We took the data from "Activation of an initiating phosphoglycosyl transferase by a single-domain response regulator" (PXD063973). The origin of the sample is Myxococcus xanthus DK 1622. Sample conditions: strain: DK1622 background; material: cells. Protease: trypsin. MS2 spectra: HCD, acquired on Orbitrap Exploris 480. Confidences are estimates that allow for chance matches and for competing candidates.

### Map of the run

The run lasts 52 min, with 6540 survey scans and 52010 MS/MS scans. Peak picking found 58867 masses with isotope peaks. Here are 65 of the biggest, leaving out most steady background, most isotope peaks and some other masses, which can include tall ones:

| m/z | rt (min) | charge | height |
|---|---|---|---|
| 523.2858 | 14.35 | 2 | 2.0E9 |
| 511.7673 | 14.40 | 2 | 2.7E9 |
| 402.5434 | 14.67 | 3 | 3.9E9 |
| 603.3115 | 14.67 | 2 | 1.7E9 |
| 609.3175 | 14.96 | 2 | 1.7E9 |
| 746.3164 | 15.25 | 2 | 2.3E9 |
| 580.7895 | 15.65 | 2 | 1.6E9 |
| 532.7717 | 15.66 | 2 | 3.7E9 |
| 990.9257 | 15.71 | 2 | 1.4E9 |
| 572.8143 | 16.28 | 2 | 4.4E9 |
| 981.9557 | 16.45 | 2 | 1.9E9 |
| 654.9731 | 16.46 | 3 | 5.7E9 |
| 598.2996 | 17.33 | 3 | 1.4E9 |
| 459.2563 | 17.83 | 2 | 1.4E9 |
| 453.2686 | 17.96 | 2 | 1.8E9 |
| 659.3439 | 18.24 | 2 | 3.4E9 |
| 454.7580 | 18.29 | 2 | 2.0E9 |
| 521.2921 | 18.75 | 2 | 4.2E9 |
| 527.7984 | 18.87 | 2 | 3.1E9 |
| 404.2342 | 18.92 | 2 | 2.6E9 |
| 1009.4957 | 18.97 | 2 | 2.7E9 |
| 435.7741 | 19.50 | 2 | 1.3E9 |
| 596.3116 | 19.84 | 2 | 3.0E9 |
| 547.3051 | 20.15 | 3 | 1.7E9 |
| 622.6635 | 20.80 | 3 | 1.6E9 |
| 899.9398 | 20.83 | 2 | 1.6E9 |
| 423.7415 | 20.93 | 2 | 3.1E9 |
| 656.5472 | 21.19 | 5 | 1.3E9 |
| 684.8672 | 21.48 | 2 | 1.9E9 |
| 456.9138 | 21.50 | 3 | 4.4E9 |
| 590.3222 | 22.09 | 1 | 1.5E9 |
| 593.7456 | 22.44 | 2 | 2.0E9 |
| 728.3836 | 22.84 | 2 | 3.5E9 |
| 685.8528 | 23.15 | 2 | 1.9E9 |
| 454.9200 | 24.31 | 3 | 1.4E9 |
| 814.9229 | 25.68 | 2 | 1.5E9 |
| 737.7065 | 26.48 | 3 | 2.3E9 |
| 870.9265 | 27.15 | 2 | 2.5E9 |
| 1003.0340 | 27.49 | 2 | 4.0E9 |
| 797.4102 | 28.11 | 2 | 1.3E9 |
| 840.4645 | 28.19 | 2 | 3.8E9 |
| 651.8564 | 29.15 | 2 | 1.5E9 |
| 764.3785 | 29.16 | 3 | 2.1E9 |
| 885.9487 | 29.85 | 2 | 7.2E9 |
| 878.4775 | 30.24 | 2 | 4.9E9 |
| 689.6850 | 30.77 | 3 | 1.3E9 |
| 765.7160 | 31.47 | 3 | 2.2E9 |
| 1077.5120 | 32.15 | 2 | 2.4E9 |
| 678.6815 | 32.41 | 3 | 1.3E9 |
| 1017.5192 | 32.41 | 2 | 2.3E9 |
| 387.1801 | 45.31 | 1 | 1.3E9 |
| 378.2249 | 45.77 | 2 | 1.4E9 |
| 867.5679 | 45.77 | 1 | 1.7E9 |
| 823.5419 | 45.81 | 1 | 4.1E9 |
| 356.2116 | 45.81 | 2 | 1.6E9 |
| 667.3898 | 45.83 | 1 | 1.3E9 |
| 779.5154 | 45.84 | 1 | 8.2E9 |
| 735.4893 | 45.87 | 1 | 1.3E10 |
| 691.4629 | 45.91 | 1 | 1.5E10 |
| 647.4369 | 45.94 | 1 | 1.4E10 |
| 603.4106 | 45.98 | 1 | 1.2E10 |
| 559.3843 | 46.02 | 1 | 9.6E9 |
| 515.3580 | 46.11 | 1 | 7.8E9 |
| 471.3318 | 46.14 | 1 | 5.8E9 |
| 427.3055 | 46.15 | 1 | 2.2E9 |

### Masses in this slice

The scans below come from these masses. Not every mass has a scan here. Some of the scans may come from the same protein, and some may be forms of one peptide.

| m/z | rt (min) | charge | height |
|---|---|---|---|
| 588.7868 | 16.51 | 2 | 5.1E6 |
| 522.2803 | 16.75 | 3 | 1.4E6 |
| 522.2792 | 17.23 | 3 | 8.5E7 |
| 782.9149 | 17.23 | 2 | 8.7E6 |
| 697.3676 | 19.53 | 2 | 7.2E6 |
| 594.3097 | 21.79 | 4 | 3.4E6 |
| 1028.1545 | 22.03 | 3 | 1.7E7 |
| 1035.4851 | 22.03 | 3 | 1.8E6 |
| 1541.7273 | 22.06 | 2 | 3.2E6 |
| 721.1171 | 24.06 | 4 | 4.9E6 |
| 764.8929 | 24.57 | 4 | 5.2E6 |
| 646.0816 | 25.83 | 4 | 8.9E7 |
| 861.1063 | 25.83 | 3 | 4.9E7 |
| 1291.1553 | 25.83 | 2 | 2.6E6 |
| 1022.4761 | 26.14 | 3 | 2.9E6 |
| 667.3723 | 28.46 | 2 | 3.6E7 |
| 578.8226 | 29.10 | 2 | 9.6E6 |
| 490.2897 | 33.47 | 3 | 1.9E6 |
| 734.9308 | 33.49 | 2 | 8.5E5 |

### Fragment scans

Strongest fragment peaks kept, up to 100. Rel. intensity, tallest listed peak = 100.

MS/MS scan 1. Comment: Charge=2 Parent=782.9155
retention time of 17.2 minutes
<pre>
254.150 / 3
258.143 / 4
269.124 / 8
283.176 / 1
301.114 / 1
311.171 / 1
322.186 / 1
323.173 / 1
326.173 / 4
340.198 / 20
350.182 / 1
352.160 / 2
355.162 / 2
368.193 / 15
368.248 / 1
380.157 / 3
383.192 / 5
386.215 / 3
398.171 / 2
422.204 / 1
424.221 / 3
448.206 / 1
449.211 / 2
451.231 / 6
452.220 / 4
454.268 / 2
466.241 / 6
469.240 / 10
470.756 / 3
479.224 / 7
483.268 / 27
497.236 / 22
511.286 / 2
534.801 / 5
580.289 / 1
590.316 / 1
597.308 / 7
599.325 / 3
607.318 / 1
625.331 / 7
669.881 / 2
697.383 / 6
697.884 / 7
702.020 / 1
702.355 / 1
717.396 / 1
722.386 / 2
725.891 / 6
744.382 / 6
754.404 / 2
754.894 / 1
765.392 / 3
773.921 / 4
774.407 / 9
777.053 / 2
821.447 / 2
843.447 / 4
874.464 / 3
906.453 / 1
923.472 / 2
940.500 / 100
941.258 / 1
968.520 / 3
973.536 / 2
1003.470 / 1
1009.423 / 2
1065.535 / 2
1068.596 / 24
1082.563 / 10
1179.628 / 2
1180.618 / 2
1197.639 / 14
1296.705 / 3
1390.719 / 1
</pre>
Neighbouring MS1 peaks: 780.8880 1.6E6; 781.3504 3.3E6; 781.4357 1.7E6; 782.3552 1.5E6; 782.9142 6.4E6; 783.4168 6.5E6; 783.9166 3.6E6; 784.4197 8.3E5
Suggested sequence: GGGPVEKPVFNPPNR, high, 99%
Source protein: Uncharacterized protein (MXAN_3716, Q1D621)
What each peak is:
254.150 → int. GPV
258.143 → int. EK
269.124 → b4
311.171 → int. GGPV
326.173 → int. PVE
340.198 → a5
350.182 → b5-H2O
368.193 → b5
383.192 → int. GPVE
386.215 → y3
454.268 → int. PVEK
466.241 → y4-NH3
469.240 → a6
470.756 → y8(2+)
479.224 → b6-H2O
483.268 → y4
497.236 → b6
534.801 → y9(2+)
580.289 → y5-NH3
590.316 → b12(2+)
597.308 → y5
599.325 → y10(2+)
607.318 → b7-H2O
625.331 → b7
697.383 → y12(2+)
697.884 → y12(2+)+i
722.386 → b8
725.891 → y13(2+)
744.382 → y6
754.404 → y14(2+)
774.407 → prec-NH3(2+)
821.447 → b9
843.447 → y7
923.472 → y8-NH3
940.500 → y8
968.520 → b10
1065.535 → b11-NH3
1068.596 → y9
1082.563 → b11
1180.618 → y10-NH3
1197.639 → y10
1296.705 → y11
1390.719 → b14

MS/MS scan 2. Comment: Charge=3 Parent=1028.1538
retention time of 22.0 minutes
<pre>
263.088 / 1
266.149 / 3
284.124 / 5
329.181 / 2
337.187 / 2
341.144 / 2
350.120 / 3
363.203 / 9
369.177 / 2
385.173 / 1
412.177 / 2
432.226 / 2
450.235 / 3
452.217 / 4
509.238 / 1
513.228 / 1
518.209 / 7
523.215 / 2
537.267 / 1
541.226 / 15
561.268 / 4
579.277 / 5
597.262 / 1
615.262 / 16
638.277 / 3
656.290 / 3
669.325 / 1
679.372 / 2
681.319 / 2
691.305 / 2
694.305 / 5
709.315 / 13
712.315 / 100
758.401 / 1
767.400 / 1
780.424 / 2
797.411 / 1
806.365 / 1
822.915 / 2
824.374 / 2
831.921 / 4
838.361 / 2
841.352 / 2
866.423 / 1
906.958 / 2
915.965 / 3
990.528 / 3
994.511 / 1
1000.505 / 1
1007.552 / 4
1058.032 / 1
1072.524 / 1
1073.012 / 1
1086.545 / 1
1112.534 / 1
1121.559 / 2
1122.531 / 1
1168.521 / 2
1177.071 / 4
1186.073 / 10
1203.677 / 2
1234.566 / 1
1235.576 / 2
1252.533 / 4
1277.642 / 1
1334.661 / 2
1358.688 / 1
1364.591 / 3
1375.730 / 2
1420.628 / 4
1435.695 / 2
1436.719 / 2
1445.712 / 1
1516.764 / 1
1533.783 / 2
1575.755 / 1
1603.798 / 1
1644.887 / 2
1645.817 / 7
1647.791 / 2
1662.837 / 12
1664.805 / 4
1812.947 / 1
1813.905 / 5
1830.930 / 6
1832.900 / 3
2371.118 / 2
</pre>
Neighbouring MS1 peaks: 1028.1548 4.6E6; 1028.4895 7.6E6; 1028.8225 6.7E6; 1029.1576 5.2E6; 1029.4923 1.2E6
Suggested sequence: QVTGPADKPLPVGDSAEPAPADGAEPPPASED, fairly high, 90%
Source protein: Uncharacterized protein (MXAN_3716, Q1D621)
What each peak is:
263.088 → y2
266.149 → int. PAP
284.124 → int. PAD
329.181 → b3
337.187 → int. PAPA
341.144 → int. GPAD
350.120 → y3
363.203 → int. PPPA
369.177 → b4-NH3
385.173 → int. SAEP
450.235 → int. PPPAS
452.217 → int. PAPAD
509.238 → int. PAPADG
518.209 → y5
537.267 → b6-NH3
541.226 → int. PADGAE
579.277 → int. PPPASE
597.262 → y6-H2O
615.262 → y6
669.325 → b7
694.305 → y7-H2O
712.315 → y7
758.401 → b16-H2O(2+)
767.400 → b16(2+)
797.411 → b8
822.915 → b17-H2O(2+)
831.921 → b17(2+)
841.352 → y8
906.958 → b19-H2O(2+)
915.965 → b19(2+)
990.528 → b10-NH3
1007.552 → b10
1112.534 → b24-H2O(2+)
1121.559 → b24(2+)
1177.071 → b25-H2O(2+)
1186.073 → b25(2+)
1203.677 → b12
1252.533 → y13
1358.688 → b14-NH3
1375.730 → b14
1420.628 → y15
1445.712 → b15-NH3
1516.764 → b16-NH3
1533.783 → b16
1645.817 → b17-NH3
1662.837 → b17
1813.905 → b19-NH3
1830.930 → b19
2371.118 → b25

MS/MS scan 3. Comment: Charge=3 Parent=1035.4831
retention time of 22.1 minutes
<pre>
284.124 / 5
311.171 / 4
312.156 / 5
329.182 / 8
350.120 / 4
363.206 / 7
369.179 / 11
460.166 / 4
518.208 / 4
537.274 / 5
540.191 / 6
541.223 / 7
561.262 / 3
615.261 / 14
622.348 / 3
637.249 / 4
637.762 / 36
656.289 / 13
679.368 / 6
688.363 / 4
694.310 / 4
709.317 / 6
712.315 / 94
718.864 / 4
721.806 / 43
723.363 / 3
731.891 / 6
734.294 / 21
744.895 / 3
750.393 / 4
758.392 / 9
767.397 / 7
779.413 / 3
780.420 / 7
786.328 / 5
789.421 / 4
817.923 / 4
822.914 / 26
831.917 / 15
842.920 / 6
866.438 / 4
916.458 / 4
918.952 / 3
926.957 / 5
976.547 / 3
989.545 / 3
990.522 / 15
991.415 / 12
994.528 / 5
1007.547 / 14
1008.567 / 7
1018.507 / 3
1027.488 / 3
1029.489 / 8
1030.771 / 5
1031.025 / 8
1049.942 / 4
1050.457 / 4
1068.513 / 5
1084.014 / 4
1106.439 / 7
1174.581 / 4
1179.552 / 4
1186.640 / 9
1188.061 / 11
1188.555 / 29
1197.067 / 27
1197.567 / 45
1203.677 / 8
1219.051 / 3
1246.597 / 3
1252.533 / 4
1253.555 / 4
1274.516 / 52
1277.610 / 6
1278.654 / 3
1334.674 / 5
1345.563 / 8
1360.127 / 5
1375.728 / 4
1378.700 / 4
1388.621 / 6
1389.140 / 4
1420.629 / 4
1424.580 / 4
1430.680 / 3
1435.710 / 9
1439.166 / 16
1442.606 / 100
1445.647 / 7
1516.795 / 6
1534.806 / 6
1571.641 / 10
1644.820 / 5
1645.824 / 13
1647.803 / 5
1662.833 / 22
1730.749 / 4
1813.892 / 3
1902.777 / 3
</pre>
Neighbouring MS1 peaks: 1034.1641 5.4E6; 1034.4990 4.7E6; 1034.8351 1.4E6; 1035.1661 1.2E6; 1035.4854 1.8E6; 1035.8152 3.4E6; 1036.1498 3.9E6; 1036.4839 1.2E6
Compared with scan 2, this peptide measures about 21.99 Da heavier. Recurring here: scan 2's b14, b16(2+), b17, b17(2+), y3, y5, y6 and y7. Shifted by that mass, divided by the ion's charge: that scan's b25(2+) to 1197.067, y13 to 1274.516, y15 to 1442.606.
Suggested sequence: QVTGPADKPLPVGDSAEPAPADGAEPPPASED with a sodium ion in place of a proton (+21.982 Da) (unlocalised), fairly high, 90%
Source protein: Uncharacterized protein (MXAN_3716, Q1D621)
What each peak is:
284.124 → int. PAD
311.171 → b3-H2O
312.156 → b3-NH3
329.182 → b3
350.120 → y3
363.206 → int. PPPA
369.179 → b4-NH3
518.208 → y5
537.274 → b6-NH3
615.261 → y6
622.348 → b13-NH3(2+)
679.368 → b14-H2O(2+)
688.363 → b14(2+)
694.310 → y7-H2O
712.315 → y7
723.363 → b15-NH3(2+)
731.891 → b15(2+)
758.392 → b16-H2O(2+)
767.397 → b16(2+)
779.413 → b8-H2O
822.914 → b17-H2O(2+)
831.917 → b17(2+)
989.545 → b10-H2O
990.522 → b10-NH3
991.415 → y10
1007.547 → b10
1029.489 → prec-H2O(3+)
1106.439 → y11
1186.640 → b12-NH3
1188.061 → b25-H2O(2+)
1188.555 → b25-NH3(2+)
1197.067 → b25(2+)
1197.567 → b25(2+)+i
1203.677 → b12
1274.516 → y13
1345.563 → y14
1360.127 → y28(2+)
1375.728 → b14
1388.621 → y29(2+)
1424.580 → y15-H2O
1439.166 → y30(2+)
1442.606 → y15
1571.641 → y16
1644.820 → b17-H2O
1645.824 → b17-NH3
1662.833 → b17
1813.892 → b19-NH3

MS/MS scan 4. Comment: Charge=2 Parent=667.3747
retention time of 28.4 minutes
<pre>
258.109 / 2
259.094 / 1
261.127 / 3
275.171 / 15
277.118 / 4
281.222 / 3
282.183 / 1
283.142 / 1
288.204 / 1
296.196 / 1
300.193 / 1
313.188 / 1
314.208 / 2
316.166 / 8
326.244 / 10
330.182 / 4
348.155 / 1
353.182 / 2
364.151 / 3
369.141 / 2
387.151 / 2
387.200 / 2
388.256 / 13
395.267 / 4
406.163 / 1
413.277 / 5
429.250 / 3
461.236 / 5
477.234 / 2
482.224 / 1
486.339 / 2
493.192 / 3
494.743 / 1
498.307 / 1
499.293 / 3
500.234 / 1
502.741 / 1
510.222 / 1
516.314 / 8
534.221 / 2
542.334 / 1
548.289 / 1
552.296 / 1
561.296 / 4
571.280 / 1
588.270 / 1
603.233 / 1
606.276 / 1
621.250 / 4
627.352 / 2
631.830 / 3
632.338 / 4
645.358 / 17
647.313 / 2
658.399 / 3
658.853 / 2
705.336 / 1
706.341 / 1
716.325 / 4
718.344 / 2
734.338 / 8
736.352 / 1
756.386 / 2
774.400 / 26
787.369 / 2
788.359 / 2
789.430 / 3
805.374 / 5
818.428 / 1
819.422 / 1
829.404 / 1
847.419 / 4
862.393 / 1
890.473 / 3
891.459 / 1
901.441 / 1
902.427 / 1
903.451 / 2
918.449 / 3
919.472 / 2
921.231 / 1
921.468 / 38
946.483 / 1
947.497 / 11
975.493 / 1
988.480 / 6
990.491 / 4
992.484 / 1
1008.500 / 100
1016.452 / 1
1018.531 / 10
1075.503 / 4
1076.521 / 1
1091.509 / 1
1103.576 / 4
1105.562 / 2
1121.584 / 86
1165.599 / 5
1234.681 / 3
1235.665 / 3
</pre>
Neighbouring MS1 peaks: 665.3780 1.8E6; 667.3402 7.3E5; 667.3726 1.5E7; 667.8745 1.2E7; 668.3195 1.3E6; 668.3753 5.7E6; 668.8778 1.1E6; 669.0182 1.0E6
Suggested sequence: VIISFEEQLAGK, high, 99%
Source protein: Uncharacterized protein (MXAN_3716, Q1D621)
What each peak is:
258.109 → int. EQ
259.094 → int. EE
275.171 → y3
277.118 → int. FE
296.196 → int. IIS-H2O
313.188 → int. QLA
314.208 → int. IIS
326.244 → b3
364.151 → int. SFE
369.141 → int. EEQ-H2O
387.151 → int. EEQ
388.256 → y4
395.267 → b4-H2O
406.163 → int. FEE
413.277 → b4
461.236 → y8(2+)
477.234 → int. ISFE
493.192 → int. SFEE
500.234 → int. EEQL
516.314 → y5
534.221 → int. FEEQ
542.334 → b5-H2O
552.296 → y10-H2O(2+)
561.296 → y10(2+)
627.352 → y6-H2O
645.358 → y6
658.853 → prec-NH3(2+)
756.386 → y7-H2O
774.400 → y7
818.428 → b7
903.451 → y8-H2O
921.468 → y8
946.483 → b8
990.491 → y9-H2O
1008.500 → y9
1103.576 → y10-H2O
1121.584 → y10

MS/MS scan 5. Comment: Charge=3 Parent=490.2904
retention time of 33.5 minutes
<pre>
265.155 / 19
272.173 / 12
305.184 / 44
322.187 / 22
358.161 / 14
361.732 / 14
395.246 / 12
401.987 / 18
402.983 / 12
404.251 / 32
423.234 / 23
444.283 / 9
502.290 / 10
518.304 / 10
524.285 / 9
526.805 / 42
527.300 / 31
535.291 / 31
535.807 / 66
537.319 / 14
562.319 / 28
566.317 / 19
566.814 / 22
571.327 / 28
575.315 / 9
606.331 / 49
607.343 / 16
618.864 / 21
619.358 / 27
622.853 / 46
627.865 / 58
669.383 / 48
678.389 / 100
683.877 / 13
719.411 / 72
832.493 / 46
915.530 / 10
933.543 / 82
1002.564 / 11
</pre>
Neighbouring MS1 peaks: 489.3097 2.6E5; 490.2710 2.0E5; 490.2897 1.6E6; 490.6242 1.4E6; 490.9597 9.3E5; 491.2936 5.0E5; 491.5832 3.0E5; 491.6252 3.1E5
Suggested sequence: LTLAHTILAMVGTK, high, 99%
Source protein: Uncharacterized protein (MXAN_3716, Q1D621)
What each peak is:
305.184 → y3
322.187 → int. LAH
404.251 → y4
423.234 → int. TLAH
518.304 → b5-H2O
526.805 → y10-H2O(2+)
535.291 → y5
535.807 → y10(2+)
562.319 → y11-H2O(2+)
571.327 → y11(2+)
606.331 → y6
618.864 → y12-H2O(2+)
619.358 → b6-H2O
627.865 → y12(2+)
669.383 → y13-H2O(2+)
678.389 → y13(2+)
719.411 → y7
832.493 → y8
915.530 → y9-H2O
933.543 → y9

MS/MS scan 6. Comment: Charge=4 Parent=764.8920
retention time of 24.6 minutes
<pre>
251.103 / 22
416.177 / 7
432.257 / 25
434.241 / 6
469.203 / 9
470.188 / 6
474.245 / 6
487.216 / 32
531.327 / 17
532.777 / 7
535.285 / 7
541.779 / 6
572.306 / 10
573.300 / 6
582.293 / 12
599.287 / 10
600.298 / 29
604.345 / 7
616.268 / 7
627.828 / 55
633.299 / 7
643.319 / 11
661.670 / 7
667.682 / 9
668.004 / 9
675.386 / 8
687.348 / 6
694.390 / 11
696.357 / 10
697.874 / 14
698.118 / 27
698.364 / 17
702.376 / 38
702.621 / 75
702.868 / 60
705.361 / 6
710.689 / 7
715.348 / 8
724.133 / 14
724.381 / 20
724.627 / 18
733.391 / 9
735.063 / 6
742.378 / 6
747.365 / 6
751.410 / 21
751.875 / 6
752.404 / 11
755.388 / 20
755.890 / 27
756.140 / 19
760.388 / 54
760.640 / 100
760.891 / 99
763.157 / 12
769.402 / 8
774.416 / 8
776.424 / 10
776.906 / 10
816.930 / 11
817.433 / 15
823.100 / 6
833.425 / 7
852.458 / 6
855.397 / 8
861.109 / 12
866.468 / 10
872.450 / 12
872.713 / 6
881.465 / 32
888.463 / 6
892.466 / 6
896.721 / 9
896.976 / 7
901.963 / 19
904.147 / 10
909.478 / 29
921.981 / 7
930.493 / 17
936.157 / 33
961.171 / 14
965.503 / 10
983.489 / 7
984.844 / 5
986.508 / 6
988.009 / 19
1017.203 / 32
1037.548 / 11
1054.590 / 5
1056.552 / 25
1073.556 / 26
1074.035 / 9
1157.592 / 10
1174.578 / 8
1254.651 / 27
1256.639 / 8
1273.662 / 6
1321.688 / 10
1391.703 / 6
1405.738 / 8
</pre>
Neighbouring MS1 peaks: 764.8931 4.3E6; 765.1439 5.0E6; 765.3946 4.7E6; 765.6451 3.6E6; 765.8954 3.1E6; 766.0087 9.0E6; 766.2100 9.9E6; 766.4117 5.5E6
Suggested sequence: YSPKDTYKVDQVIQHPTFGTGYVSAVR, high, 99%
Source protein: Uncharacterized protein (MXAN_3716, Q1D621)
What each peak is:
251.103 → b2
432.257 → y4
531.327 → y5
532.777 → b9-H2O(2+)
541.779 → b9(2+)
599.287 → b10(2+)
627.828 → y12(2+)
667.682 → b17(3+)
687.348 → y13-H2O(2+)
694.390 → y6
696.357 → y13(2+)
724.133 → y26(4+)
724.381 → y26(4+)+i
724.627 → y26(4+)+2i
733.391 → y7-H2O
751.410 → y7
751.875 → y14-NH3(2+)
760.388 → y14(2+)
760.640 → prec-NH3(4+)
760.891 → b13-NH3(2+)
769.402 → b13(2+)
816.930 → y15(2+)
817.433 → y15(2+)+i
833.425 → b14(2+)
852.458 → y8
855.397 → b7
861.109 → y23(3+)
866.468 → y16(2+)
892.466 → y9-NH3
901.963 → b15(2+)
909.478 → y9
921.981 → y17-NH3(2+)
930.493 → y17(2+)
936.157 → y25(3+)
983.489 → b8
988.009 → y18(2+)
1037.548 → y19(2+)
1056.552 → y10
1157.592 → y11
1254.651 → y12
1391.703 → y13
Probably co-isolated: VAAPPPAATPAAPAPAAEKPVEKPGHQVTSPFVGTFYR (5+, m/z 765.81): b7 604.345, y5 643.319, b8 675.386, y8 986.508, y11 1273.662

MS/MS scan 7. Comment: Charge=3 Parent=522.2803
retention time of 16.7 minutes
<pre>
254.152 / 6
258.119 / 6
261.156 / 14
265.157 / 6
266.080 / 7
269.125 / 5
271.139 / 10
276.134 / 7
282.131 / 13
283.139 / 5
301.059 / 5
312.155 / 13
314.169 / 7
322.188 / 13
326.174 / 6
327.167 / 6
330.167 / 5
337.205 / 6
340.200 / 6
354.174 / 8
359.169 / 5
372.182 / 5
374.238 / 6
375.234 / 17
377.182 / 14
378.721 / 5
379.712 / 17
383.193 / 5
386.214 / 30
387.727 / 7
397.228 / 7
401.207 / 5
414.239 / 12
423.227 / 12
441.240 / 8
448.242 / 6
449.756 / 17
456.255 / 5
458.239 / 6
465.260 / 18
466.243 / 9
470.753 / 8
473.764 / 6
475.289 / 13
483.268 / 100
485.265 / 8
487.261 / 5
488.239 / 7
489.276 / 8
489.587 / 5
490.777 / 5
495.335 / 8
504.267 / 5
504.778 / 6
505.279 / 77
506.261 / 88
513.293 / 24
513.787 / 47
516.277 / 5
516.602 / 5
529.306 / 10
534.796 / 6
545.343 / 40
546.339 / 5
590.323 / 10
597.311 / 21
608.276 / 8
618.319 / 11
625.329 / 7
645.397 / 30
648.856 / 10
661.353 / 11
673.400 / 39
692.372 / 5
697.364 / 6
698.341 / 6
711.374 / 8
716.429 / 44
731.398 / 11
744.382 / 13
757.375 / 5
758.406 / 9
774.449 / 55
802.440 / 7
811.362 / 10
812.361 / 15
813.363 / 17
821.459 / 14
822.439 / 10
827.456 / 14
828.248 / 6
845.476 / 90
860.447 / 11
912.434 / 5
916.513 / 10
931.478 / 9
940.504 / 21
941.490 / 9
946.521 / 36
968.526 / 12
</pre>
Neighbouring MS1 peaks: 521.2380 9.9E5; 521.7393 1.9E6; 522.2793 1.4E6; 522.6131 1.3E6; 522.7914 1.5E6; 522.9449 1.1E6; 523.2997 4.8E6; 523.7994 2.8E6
The same neutral mass as scan 1, at another charge and at about the same time. Shared peaks include scan 1's b10, y3, y4, y5, y6, y8, y8(2+) and y9(2+).
Suggested sequence: GGGPVEKPVFNPPNR, high, 99%
Source protein: Uncharacterized protein (MXAN_3716, Q1D621)
What each peak is:
269.125 → b4
386.214 → y3
465.260 → y4-H2O
466.243 → y4-NH3
470.753 → y8(2+)
483.268 → y4
516.277 → prec-H2O(3+)
516.602 → prec-NH3(3+)
534.796 → y9(2+)
590.323 → y10-H2O(2+)
597.311 → y5
625.329 → b7
648.856 → y11(2+)
744.382 → y6
821.459 → b9
940.504 → y8
968.526 → b10
Probably co-isolated: GAAATQGISLR (2+, m/z 522.79): b4 271.139, y3 375.234, y5 545.343, y6 673.400, y7 774.449

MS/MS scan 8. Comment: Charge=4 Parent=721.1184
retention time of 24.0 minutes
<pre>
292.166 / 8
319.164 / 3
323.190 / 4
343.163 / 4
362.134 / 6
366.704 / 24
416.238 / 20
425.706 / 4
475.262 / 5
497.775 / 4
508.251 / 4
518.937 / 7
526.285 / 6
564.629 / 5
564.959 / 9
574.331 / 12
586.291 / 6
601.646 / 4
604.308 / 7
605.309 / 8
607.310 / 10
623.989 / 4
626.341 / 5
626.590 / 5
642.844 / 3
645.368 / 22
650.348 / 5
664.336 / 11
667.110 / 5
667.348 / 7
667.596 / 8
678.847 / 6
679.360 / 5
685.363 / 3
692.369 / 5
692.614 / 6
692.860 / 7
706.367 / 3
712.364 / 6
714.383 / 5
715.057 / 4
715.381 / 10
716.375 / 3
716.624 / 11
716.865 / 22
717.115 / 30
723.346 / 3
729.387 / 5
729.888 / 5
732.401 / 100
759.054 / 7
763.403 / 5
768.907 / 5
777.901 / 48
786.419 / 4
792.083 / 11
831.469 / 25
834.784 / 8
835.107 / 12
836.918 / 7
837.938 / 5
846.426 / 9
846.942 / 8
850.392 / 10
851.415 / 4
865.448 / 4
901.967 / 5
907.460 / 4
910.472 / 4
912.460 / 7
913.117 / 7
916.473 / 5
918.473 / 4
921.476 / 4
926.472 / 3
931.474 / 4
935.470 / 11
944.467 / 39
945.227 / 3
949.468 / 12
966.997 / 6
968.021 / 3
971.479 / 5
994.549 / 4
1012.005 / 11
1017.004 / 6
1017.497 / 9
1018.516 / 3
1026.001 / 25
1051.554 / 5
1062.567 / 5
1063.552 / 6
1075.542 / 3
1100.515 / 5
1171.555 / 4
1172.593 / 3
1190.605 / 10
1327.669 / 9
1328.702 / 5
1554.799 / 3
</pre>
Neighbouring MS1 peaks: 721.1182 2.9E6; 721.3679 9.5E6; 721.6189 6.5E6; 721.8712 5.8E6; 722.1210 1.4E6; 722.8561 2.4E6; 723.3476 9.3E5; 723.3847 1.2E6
Suggested sequence: DTYKVDQVIQHPTFGTGYVSAVRGDK, high, 99%
Source protein: Uncharacterized protein (MXAN_3716, Q1D621)
What each peak is:
292.166 → int. YK
319.164 → y3
323.190 → y6(2+)
343.163 → int. VDQ
362.134 → b3-H2O
366.704 → y7(2+)
416.238 → y8(2+)
425.706 → b7(2+)
475.262 → y4
497.775 → y9(2+)
518.937 → y15(3+)
526.285 → y10(2+)
564.629 → y16(3+)
564.959 → y16(3+)+i
574.331 → y5
605.309 → y12(2+)
607.310 → b5
645.368 → y6
664.336 → b11(2+)
678.847 → y13(2+)
714.383 → y7-H2O
715.381 → y7-NH3
716.624 → prec-H2O(4+)
716.865 → prec-NH3(4+)
717.115 → prec-NH3(4+)+i
729.387 → y14(2+)
729.888 → y14(2+)+i
732.401 → y7
759.054 → y21(3+)
768.907 → y15-H2O(2+)
777.901 → y15(2+)
792.083 → y22(3+)
831.469 → y8
834.784 → y23(3+)
836.918 → b14(2+)
846.426 → y16(2+)
850.392 → b7
910.472 → y17(2+)
912.460 → b25(3+)
921.476 → a8
935.470 → b17-H2O(2+)
944.467 → b17(2+)
949.468 → b8
966.997 → y18(2+)
994.549 → y9
1017.004 → b18-H2O(2+)
1017.497 → b18-NH3(2+)
1026.001 → b18(2+)
1051.554 → y10
1062.567 → b9
1075.542 → b19(2+)
1172.593 → b10-H2O
1190.605 → b10
1327.669 → b11
1554.799 → y15

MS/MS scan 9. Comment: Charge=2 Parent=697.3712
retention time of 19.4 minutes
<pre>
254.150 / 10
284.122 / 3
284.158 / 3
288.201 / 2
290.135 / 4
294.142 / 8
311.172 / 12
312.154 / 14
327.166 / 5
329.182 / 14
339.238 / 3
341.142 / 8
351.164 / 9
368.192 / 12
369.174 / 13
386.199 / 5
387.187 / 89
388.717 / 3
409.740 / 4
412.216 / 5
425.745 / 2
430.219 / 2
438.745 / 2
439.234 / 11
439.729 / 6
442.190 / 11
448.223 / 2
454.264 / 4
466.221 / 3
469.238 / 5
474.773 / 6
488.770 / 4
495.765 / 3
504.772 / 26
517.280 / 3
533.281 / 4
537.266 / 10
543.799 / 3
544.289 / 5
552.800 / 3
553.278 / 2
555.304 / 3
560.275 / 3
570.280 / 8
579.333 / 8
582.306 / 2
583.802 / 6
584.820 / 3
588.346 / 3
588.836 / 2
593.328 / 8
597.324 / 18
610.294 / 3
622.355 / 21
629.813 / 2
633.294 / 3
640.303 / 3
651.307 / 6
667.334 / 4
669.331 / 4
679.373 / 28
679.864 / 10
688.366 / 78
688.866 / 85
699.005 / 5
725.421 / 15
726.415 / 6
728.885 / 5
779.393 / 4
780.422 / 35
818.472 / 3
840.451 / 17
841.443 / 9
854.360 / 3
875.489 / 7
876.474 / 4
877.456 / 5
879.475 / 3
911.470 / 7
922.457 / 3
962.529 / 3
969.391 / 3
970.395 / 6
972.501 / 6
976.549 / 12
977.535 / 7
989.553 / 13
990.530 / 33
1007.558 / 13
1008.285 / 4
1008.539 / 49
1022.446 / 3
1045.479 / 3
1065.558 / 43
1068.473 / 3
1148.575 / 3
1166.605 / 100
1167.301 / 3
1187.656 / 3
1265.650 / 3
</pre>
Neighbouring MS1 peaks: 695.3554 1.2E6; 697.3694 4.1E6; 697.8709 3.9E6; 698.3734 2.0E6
Against scan 2, the neutral mass is about 1688.71 Da lighter. Shared peaks include that scan's b3, b7 and b10.
Suggested sequence: QVTGPADKPLPVGD, high, 99%
Source protein: Uncharacterized protein (MXAN_3716, Q1D621)
What each peak is:
254.150 → int. PVG
284.122 → int. PAD
290.135 → y3
311.172 → b3-H2O
312.154 → b3-NH3
327.166 → int. TGPA
329.182 → b3
339.238 → int. KPL
368.192 → b4-H2O
369.174 → b4-NH3
386.199 → b4
387.187 → y4
412.216 → y8-NH3(2+)
454.264 → int. DKPL
466.221 → b5-NH3
495.765 → b10-NH3(2+)
504.772 → y10(2+)
533.281 → y11(2+)
537.266 → b6-NH3
543.799 → b11-H2O(2+)
544.289 → b11-NH3(2+)
552.800 → b11(2+)
583.802 → y12(2+)
593.328 → b12-H2O(2+)
597.324 → y6
622.355 → int. PADKPL
651.307 → b7-H2O
669.331 → b7
688.366 → prec-H2O(2+)
688.866 → prec-NH3(2+)
725.421 → y7
779.393 → b8-H2O
840.451 → y8
876.474 → b9-H2O
877.456 → b9-NH3
911.470 → y9
989.553 → b10-H2O
990.530 → b10-NH3
1007.558 → b10
1008.539 → y10
1065.558 → y11
1148.575 → y12-H2O
1166.605 → y12
1265.650 → y13

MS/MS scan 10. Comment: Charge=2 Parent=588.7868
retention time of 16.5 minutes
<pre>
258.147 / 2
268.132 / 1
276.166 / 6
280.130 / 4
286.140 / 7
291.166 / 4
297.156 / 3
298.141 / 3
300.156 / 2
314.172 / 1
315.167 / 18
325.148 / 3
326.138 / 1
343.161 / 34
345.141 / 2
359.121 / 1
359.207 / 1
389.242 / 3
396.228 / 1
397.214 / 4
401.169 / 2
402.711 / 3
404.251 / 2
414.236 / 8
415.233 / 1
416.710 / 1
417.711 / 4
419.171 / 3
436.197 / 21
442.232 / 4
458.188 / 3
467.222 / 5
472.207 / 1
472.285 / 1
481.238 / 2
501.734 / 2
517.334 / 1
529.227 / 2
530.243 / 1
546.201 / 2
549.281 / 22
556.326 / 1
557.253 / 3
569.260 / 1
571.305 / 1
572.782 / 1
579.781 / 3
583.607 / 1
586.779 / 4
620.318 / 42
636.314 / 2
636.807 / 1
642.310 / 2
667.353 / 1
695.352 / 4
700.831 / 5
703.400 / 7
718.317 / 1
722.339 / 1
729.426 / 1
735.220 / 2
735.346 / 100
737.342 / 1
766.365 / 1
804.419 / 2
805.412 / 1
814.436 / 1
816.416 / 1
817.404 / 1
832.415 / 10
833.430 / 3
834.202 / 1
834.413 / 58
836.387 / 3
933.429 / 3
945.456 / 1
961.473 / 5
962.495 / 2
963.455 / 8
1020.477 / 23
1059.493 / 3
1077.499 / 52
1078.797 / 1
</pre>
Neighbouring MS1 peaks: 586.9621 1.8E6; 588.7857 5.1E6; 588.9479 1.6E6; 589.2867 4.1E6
Suggested sequence: VGGEVDALC[+57.0215]TR, high, 99%
Source protein: Uncharacterized protein (MXAN_3716, Q1D621)
What each peak is:
268.132 → int. GEV-H2O
276.166 → y2
286.140 → int. GEV
300.156 → int. DAL
315.167 → a4
325.148 → b4-H2O
343.161 → b4
401.169 → int. GEVD
414.236 → a5
417.711 → y7(2+)
419.171 → y3-NH3
436.197 → y3
442.232 → b5
501.734 → y9-H2O(2+)
530.243 → y10-H2O(2+)
549.281 → y4
557.253 → b6
579.781 → prec-H2O(2+)
620.318 → y5
718.317 → y6-NH3
735.346 → y6
834.413 → y7
963.455 → y8
1020.477 → y9
1059.493 → y10-H2O
1077.499 → y10

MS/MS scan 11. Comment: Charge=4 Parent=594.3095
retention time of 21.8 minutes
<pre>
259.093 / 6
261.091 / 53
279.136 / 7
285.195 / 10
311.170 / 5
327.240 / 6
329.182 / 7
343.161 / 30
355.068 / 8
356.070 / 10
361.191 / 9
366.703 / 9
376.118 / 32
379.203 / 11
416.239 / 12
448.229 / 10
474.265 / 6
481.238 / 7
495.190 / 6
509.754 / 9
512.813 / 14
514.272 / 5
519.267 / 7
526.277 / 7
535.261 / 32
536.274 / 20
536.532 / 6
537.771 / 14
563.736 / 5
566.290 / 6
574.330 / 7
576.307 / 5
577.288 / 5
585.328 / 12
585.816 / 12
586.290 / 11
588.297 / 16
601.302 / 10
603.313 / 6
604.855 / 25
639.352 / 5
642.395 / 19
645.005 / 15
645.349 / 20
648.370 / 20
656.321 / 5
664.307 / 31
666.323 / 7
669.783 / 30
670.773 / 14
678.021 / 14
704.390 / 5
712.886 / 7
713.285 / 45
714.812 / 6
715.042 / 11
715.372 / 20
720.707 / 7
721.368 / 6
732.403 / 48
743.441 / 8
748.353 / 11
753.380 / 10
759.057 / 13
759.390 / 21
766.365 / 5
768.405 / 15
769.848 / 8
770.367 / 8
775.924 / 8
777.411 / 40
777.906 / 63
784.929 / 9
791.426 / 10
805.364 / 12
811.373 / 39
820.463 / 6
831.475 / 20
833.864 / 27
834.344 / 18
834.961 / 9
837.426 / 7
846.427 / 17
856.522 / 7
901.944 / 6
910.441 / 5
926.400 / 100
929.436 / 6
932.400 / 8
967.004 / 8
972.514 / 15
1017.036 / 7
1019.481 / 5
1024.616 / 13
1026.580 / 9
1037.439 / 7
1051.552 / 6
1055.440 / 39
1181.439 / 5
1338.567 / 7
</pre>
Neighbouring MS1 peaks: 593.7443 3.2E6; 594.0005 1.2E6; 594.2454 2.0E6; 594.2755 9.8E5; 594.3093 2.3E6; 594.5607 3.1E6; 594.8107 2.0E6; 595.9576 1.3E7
Relative to scan 8, this peptide measures about 507.24 Da lighter. The peaks in common include scan 8's y8, y8(2+), y10, y10(2+), y15(2+), y16(2+), y18(2+) and y21(3+). Shifted by that mass: scan 8's b7 to 343.161 (b3 here).
Suggested sequence: VDQVIQHPTFGTGYVSAVRGDK, high, 99%
Source protein: Uncharacterized protein (MXAN_3716, Q1D621)
What each peak is:
343.161 → b3
366.703 → y7(2+)
416.239 → y8(2+)
526.277 → y10(2+)
574.330 → y5
603.313 → b11-NH3(2+)
645.005 → y18(3+)
678.021 → y19(3+)
715.372 → y7-NH3
720.707 → y20(3+)
732.403 → y7
759.057 → y21(3+)
759.390 → y21(3+)+i
777.906 → y15(2+)
831.475 → y8
837.426 → y16-H2O(2+)
846.427 → y16(2+)
901.944 → y17-NH3(2+)
910.441 → y17(2+)
967.004 → y18(2+)
1051.552 → y10
Probably co-isolated: MEDFESSWR (2+, m/z 593.74): b2 261.091, b3 376.118, y3 448.229, y4 535.261, y5 664.307, y6 811.373, y7 926.400, y8 1055.440

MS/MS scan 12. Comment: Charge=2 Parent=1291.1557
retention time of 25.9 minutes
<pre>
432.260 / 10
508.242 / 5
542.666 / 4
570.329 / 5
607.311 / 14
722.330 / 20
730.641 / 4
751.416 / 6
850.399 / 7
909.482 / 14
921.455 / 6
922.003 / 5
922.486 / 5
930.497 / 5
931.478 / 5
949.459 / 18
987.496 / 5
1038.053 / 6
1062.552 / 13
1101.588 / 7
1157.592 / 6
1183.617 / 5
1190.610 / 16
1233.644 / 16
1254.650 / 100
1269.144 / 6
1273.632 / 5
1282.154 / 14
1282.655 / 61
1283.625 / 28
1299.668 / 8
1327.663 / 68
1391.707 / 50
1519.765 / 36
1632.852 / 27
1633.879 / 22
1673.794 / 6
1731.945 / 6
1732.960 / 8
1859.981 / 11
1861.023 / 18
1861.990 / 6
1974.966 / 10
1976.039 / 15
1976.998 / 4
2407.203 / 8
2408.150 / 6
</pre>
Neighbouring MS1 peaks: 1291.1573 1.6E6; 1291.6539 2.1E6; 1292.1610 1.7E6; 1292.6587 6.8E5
Relative to scan 8, the neutral mass is about 300.15 Da lighter. Shared peaks include that scan's b5, b7, b8, b9, b10 and b11. Moved by the same mass: scan 8's y7 to 432.260 (y4 here), y10 to 751.416 (y7 here), y15 to 1254.650 (y12 here).
Suggested sequence: DTYKVDQVIQHPTFGTGYVSAVR, high, 99%
Source protein: Uncharacterized protein (MXAN_3716, Q1D621)
What each peak is:
432.260 → y4
508.242 → b4
607.311 → b5
722.330 → b6
751.416 → y7
850.399 → b7
909.482 → y9
930.497 → y17(2+)
949.459 → b8
1062.552 → b9
1101.588 → y20(2+)
1157.592 → y11
1190.610 → b10
1233.644 → y22(2+)
1254.650 → y12
1282.154 → prec-H2O(2+)
1282.655 → prec-NH3(2+)
1299.668 → a11
1327.663 → b11
1391.707 → y13
1519.765 → y14
1632.852 → y15
1731.945 → y16
1732.960 → y16+i
1859.981 → y17
2407.203 → b22

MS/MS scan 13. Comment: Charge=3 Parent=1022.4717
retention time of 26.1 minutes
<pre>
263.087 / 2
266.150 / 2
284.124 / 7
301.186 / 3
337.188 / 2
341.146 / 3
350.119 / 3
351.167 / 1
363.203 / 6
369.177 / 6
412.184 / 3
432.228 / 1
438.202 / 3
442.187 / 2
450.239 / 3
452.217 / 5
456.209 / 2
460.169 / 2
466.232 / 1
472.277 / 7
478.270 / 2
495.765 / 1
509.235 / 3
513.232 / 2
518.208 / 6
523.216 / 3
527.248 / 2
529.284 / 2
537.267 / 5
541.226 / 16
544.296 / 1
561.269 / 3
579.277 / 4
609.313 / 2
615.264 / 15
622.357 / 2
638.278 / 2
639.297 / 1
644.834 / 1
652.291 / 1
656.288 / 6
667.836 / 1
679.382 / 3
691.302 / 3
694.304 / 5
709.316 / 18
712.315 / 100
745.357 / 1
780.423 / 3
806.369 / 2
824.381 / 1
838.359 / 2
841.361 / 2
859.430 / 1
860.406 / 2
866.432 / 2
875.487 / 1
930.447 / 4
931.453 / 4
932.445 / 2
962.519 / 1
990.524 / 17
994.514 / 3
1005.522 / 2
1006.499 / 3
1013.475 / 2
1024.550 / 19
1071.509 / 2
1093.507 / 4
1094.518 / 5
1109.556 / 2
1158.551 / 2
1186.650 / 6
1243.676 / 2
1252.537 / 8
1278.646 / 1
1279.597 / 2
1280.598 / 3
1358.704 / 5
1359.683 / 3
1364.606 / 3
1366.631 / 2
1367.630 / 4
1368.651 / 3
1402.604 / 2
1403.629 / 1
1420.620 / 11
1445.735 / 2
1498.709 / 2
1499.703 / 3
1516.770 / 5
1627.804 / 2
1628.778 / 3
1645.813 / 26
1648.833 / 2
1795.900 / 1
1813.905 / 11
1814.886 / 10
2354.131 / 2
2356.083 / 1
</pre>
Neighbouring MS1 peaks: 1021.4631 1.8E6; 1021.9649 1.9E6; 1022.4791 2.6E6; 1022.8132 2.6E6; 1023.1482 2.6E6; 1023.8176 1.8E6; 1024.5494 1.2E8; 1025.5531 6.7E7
Compared with scan 2, this peptide measures about 17.05 Da lighter. Recurring here: scan 2's y2, y3, y5, y6, y7, y8, y13 and y15. Moved by the same mass: that scan's b7 to 652.291, b10 to 990.524, b12 to 1186.650, b14 to 1358.704, b16 to 1516.770.
Suggested sequence: [-17.0265]-QVTGPADKPLPVGDSAEPAPADGAEPPPASED, fairly high, 90%
Source protein: Uncharacterized protein (MXAN_3716, Q1D621)
What each peak is:
263.087 → y2
266.150 → int. PAP
284.124 → int. PAD
337.188 → int. PAPA
341.146 → int. GPAD
350.119 → y3
351.167 → b4-H2O
363.203 → int. PPPA
369.177 → b4
412.184 → int. PADGA
450.239 → int. PPPAS
452.217 → int. PAPAD
456.209 → int. PVGDS
466.232 → b5
495.765 → b10(2+)
509.235 → int. PAPADG
518.208 → y5
527.248 → int. PVGDSA
537.267 → b6
541.226 → int. PADGAE
544.296 → b11(2+)
579.277 → int. PPPASE
615.264 → y6
622.357 → int. PADKPL
652.291 → b7
694.304 → y7-H2O
712.315 → y7
841.361 → y8
859.430 → b9-H2O
860.406 → b9-NH3
990.524 → b10
1186.650 → b12
1243.676 → b13
1252.537 → y13
1358.704 → b14
1368.651 → y29-H2O(2+)
1402.604 → y15-H2O
1420.620 → y15
1445.735 → b15
1516.770 → b16
1627.804 → b17-H2O
1628.778 → b17-NH3
1645.813 → b17
1795.900 → b19-H2O
1813.905 → b19
2354.131 → b25

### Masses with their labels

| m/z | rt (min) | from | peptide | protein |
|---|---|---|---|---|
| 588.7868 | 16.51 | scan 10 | VGGEVDALC[+57.0215]TR | Uncharacterized protein (Q1D621) |
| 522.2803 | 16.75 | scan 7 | GGGPVEKPVFNPPNR | Uncharacterized protein (Q1D621) |
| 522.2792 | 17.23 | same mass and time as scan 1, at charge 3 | GGGPVEKPVFNPPNR | Uncharacterized protein (Q1D621) |
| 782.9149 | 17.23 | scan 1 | GGGPVEKPVFNPPNR | Uncharacterized protein (Q1D621) |
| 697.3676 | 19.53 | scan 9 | QVTGPADKPLPVGD | Uncharacterized protein (Q1D621) |
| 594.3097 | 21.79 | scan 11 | VDQVIQHPTFGTGYVSAVRGDK | Uncharacterized protein (Q1D621) |
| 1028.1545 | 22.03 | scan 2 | QVTGPADKPLPVGDSAEPAPADGAEPPPASED | Uncharacterized protein (Q1D621) |
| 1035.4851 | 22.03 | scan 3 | QVTGPADKPLPVGDSAEPAPADGAEPPPASED + a sodium ion in place of a proton (+21.982 Da) (site open) | Uncharacterized protein (Q1D621) |
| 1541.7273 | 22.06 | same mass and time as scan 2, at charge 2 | QVTGPADKPLPVGDSAEPAPADGAEPPPASED | Uncharacterized protein (Q1D621) |
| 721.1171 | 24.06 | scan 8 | DTYKVDQVIQHPTFGTGYVSAVRGDK | Uncharacterized protein (Q1D621) |
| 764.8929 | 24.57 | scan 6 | YSPKDTYKVDQVIQHPTFGTGYVSAVR | Uncharacterized protein (Q1D621) |
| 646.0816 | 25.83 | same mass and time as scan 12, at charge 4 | DTYKVDQVIQHPTFGTGYVSAVR | Uncharacterized protein (Q1D621) |
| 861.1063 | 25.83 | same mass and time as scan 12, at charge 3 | DTYKVDQVIQHPTFGTGYVSAVR | Uncharacterized protein (Q1D621) |
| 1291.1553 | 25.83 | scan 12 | DTYKVDQVIQHPTFGTGYVSAVR | Uncharacterized protein (Q1D621) |
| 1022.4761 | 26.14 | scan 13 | [-17.0265]-QVTGPADKPLPVGDSAEPAPADGAEPPPASED | Uncharacterized protein (Q1D621) |
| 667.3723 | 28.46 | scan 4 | VIISFEEQLAGK | Uncharacterized protein (Q1D621) |
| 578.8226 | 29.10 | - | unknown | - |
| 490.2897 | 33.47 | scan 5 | LTLAHTILAMVGTK | Uncharacterized protein (Q1D621) |
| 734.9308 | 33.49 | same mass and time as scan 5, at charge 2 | LTLAHTILAMVGTK | Uncharacterized protein (Q1D621) |

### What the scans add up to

- Scans 1, 2, 3, 4, 5, 6, 7, 8, 9, 10, 11, 12 and 13: 10 peptides of Uncharacterized protein (MXAN_3716, Q1D621). These scans cover residues 51-61, 64-77, 126-137, 145-174 and 191-237 of its 237 residues.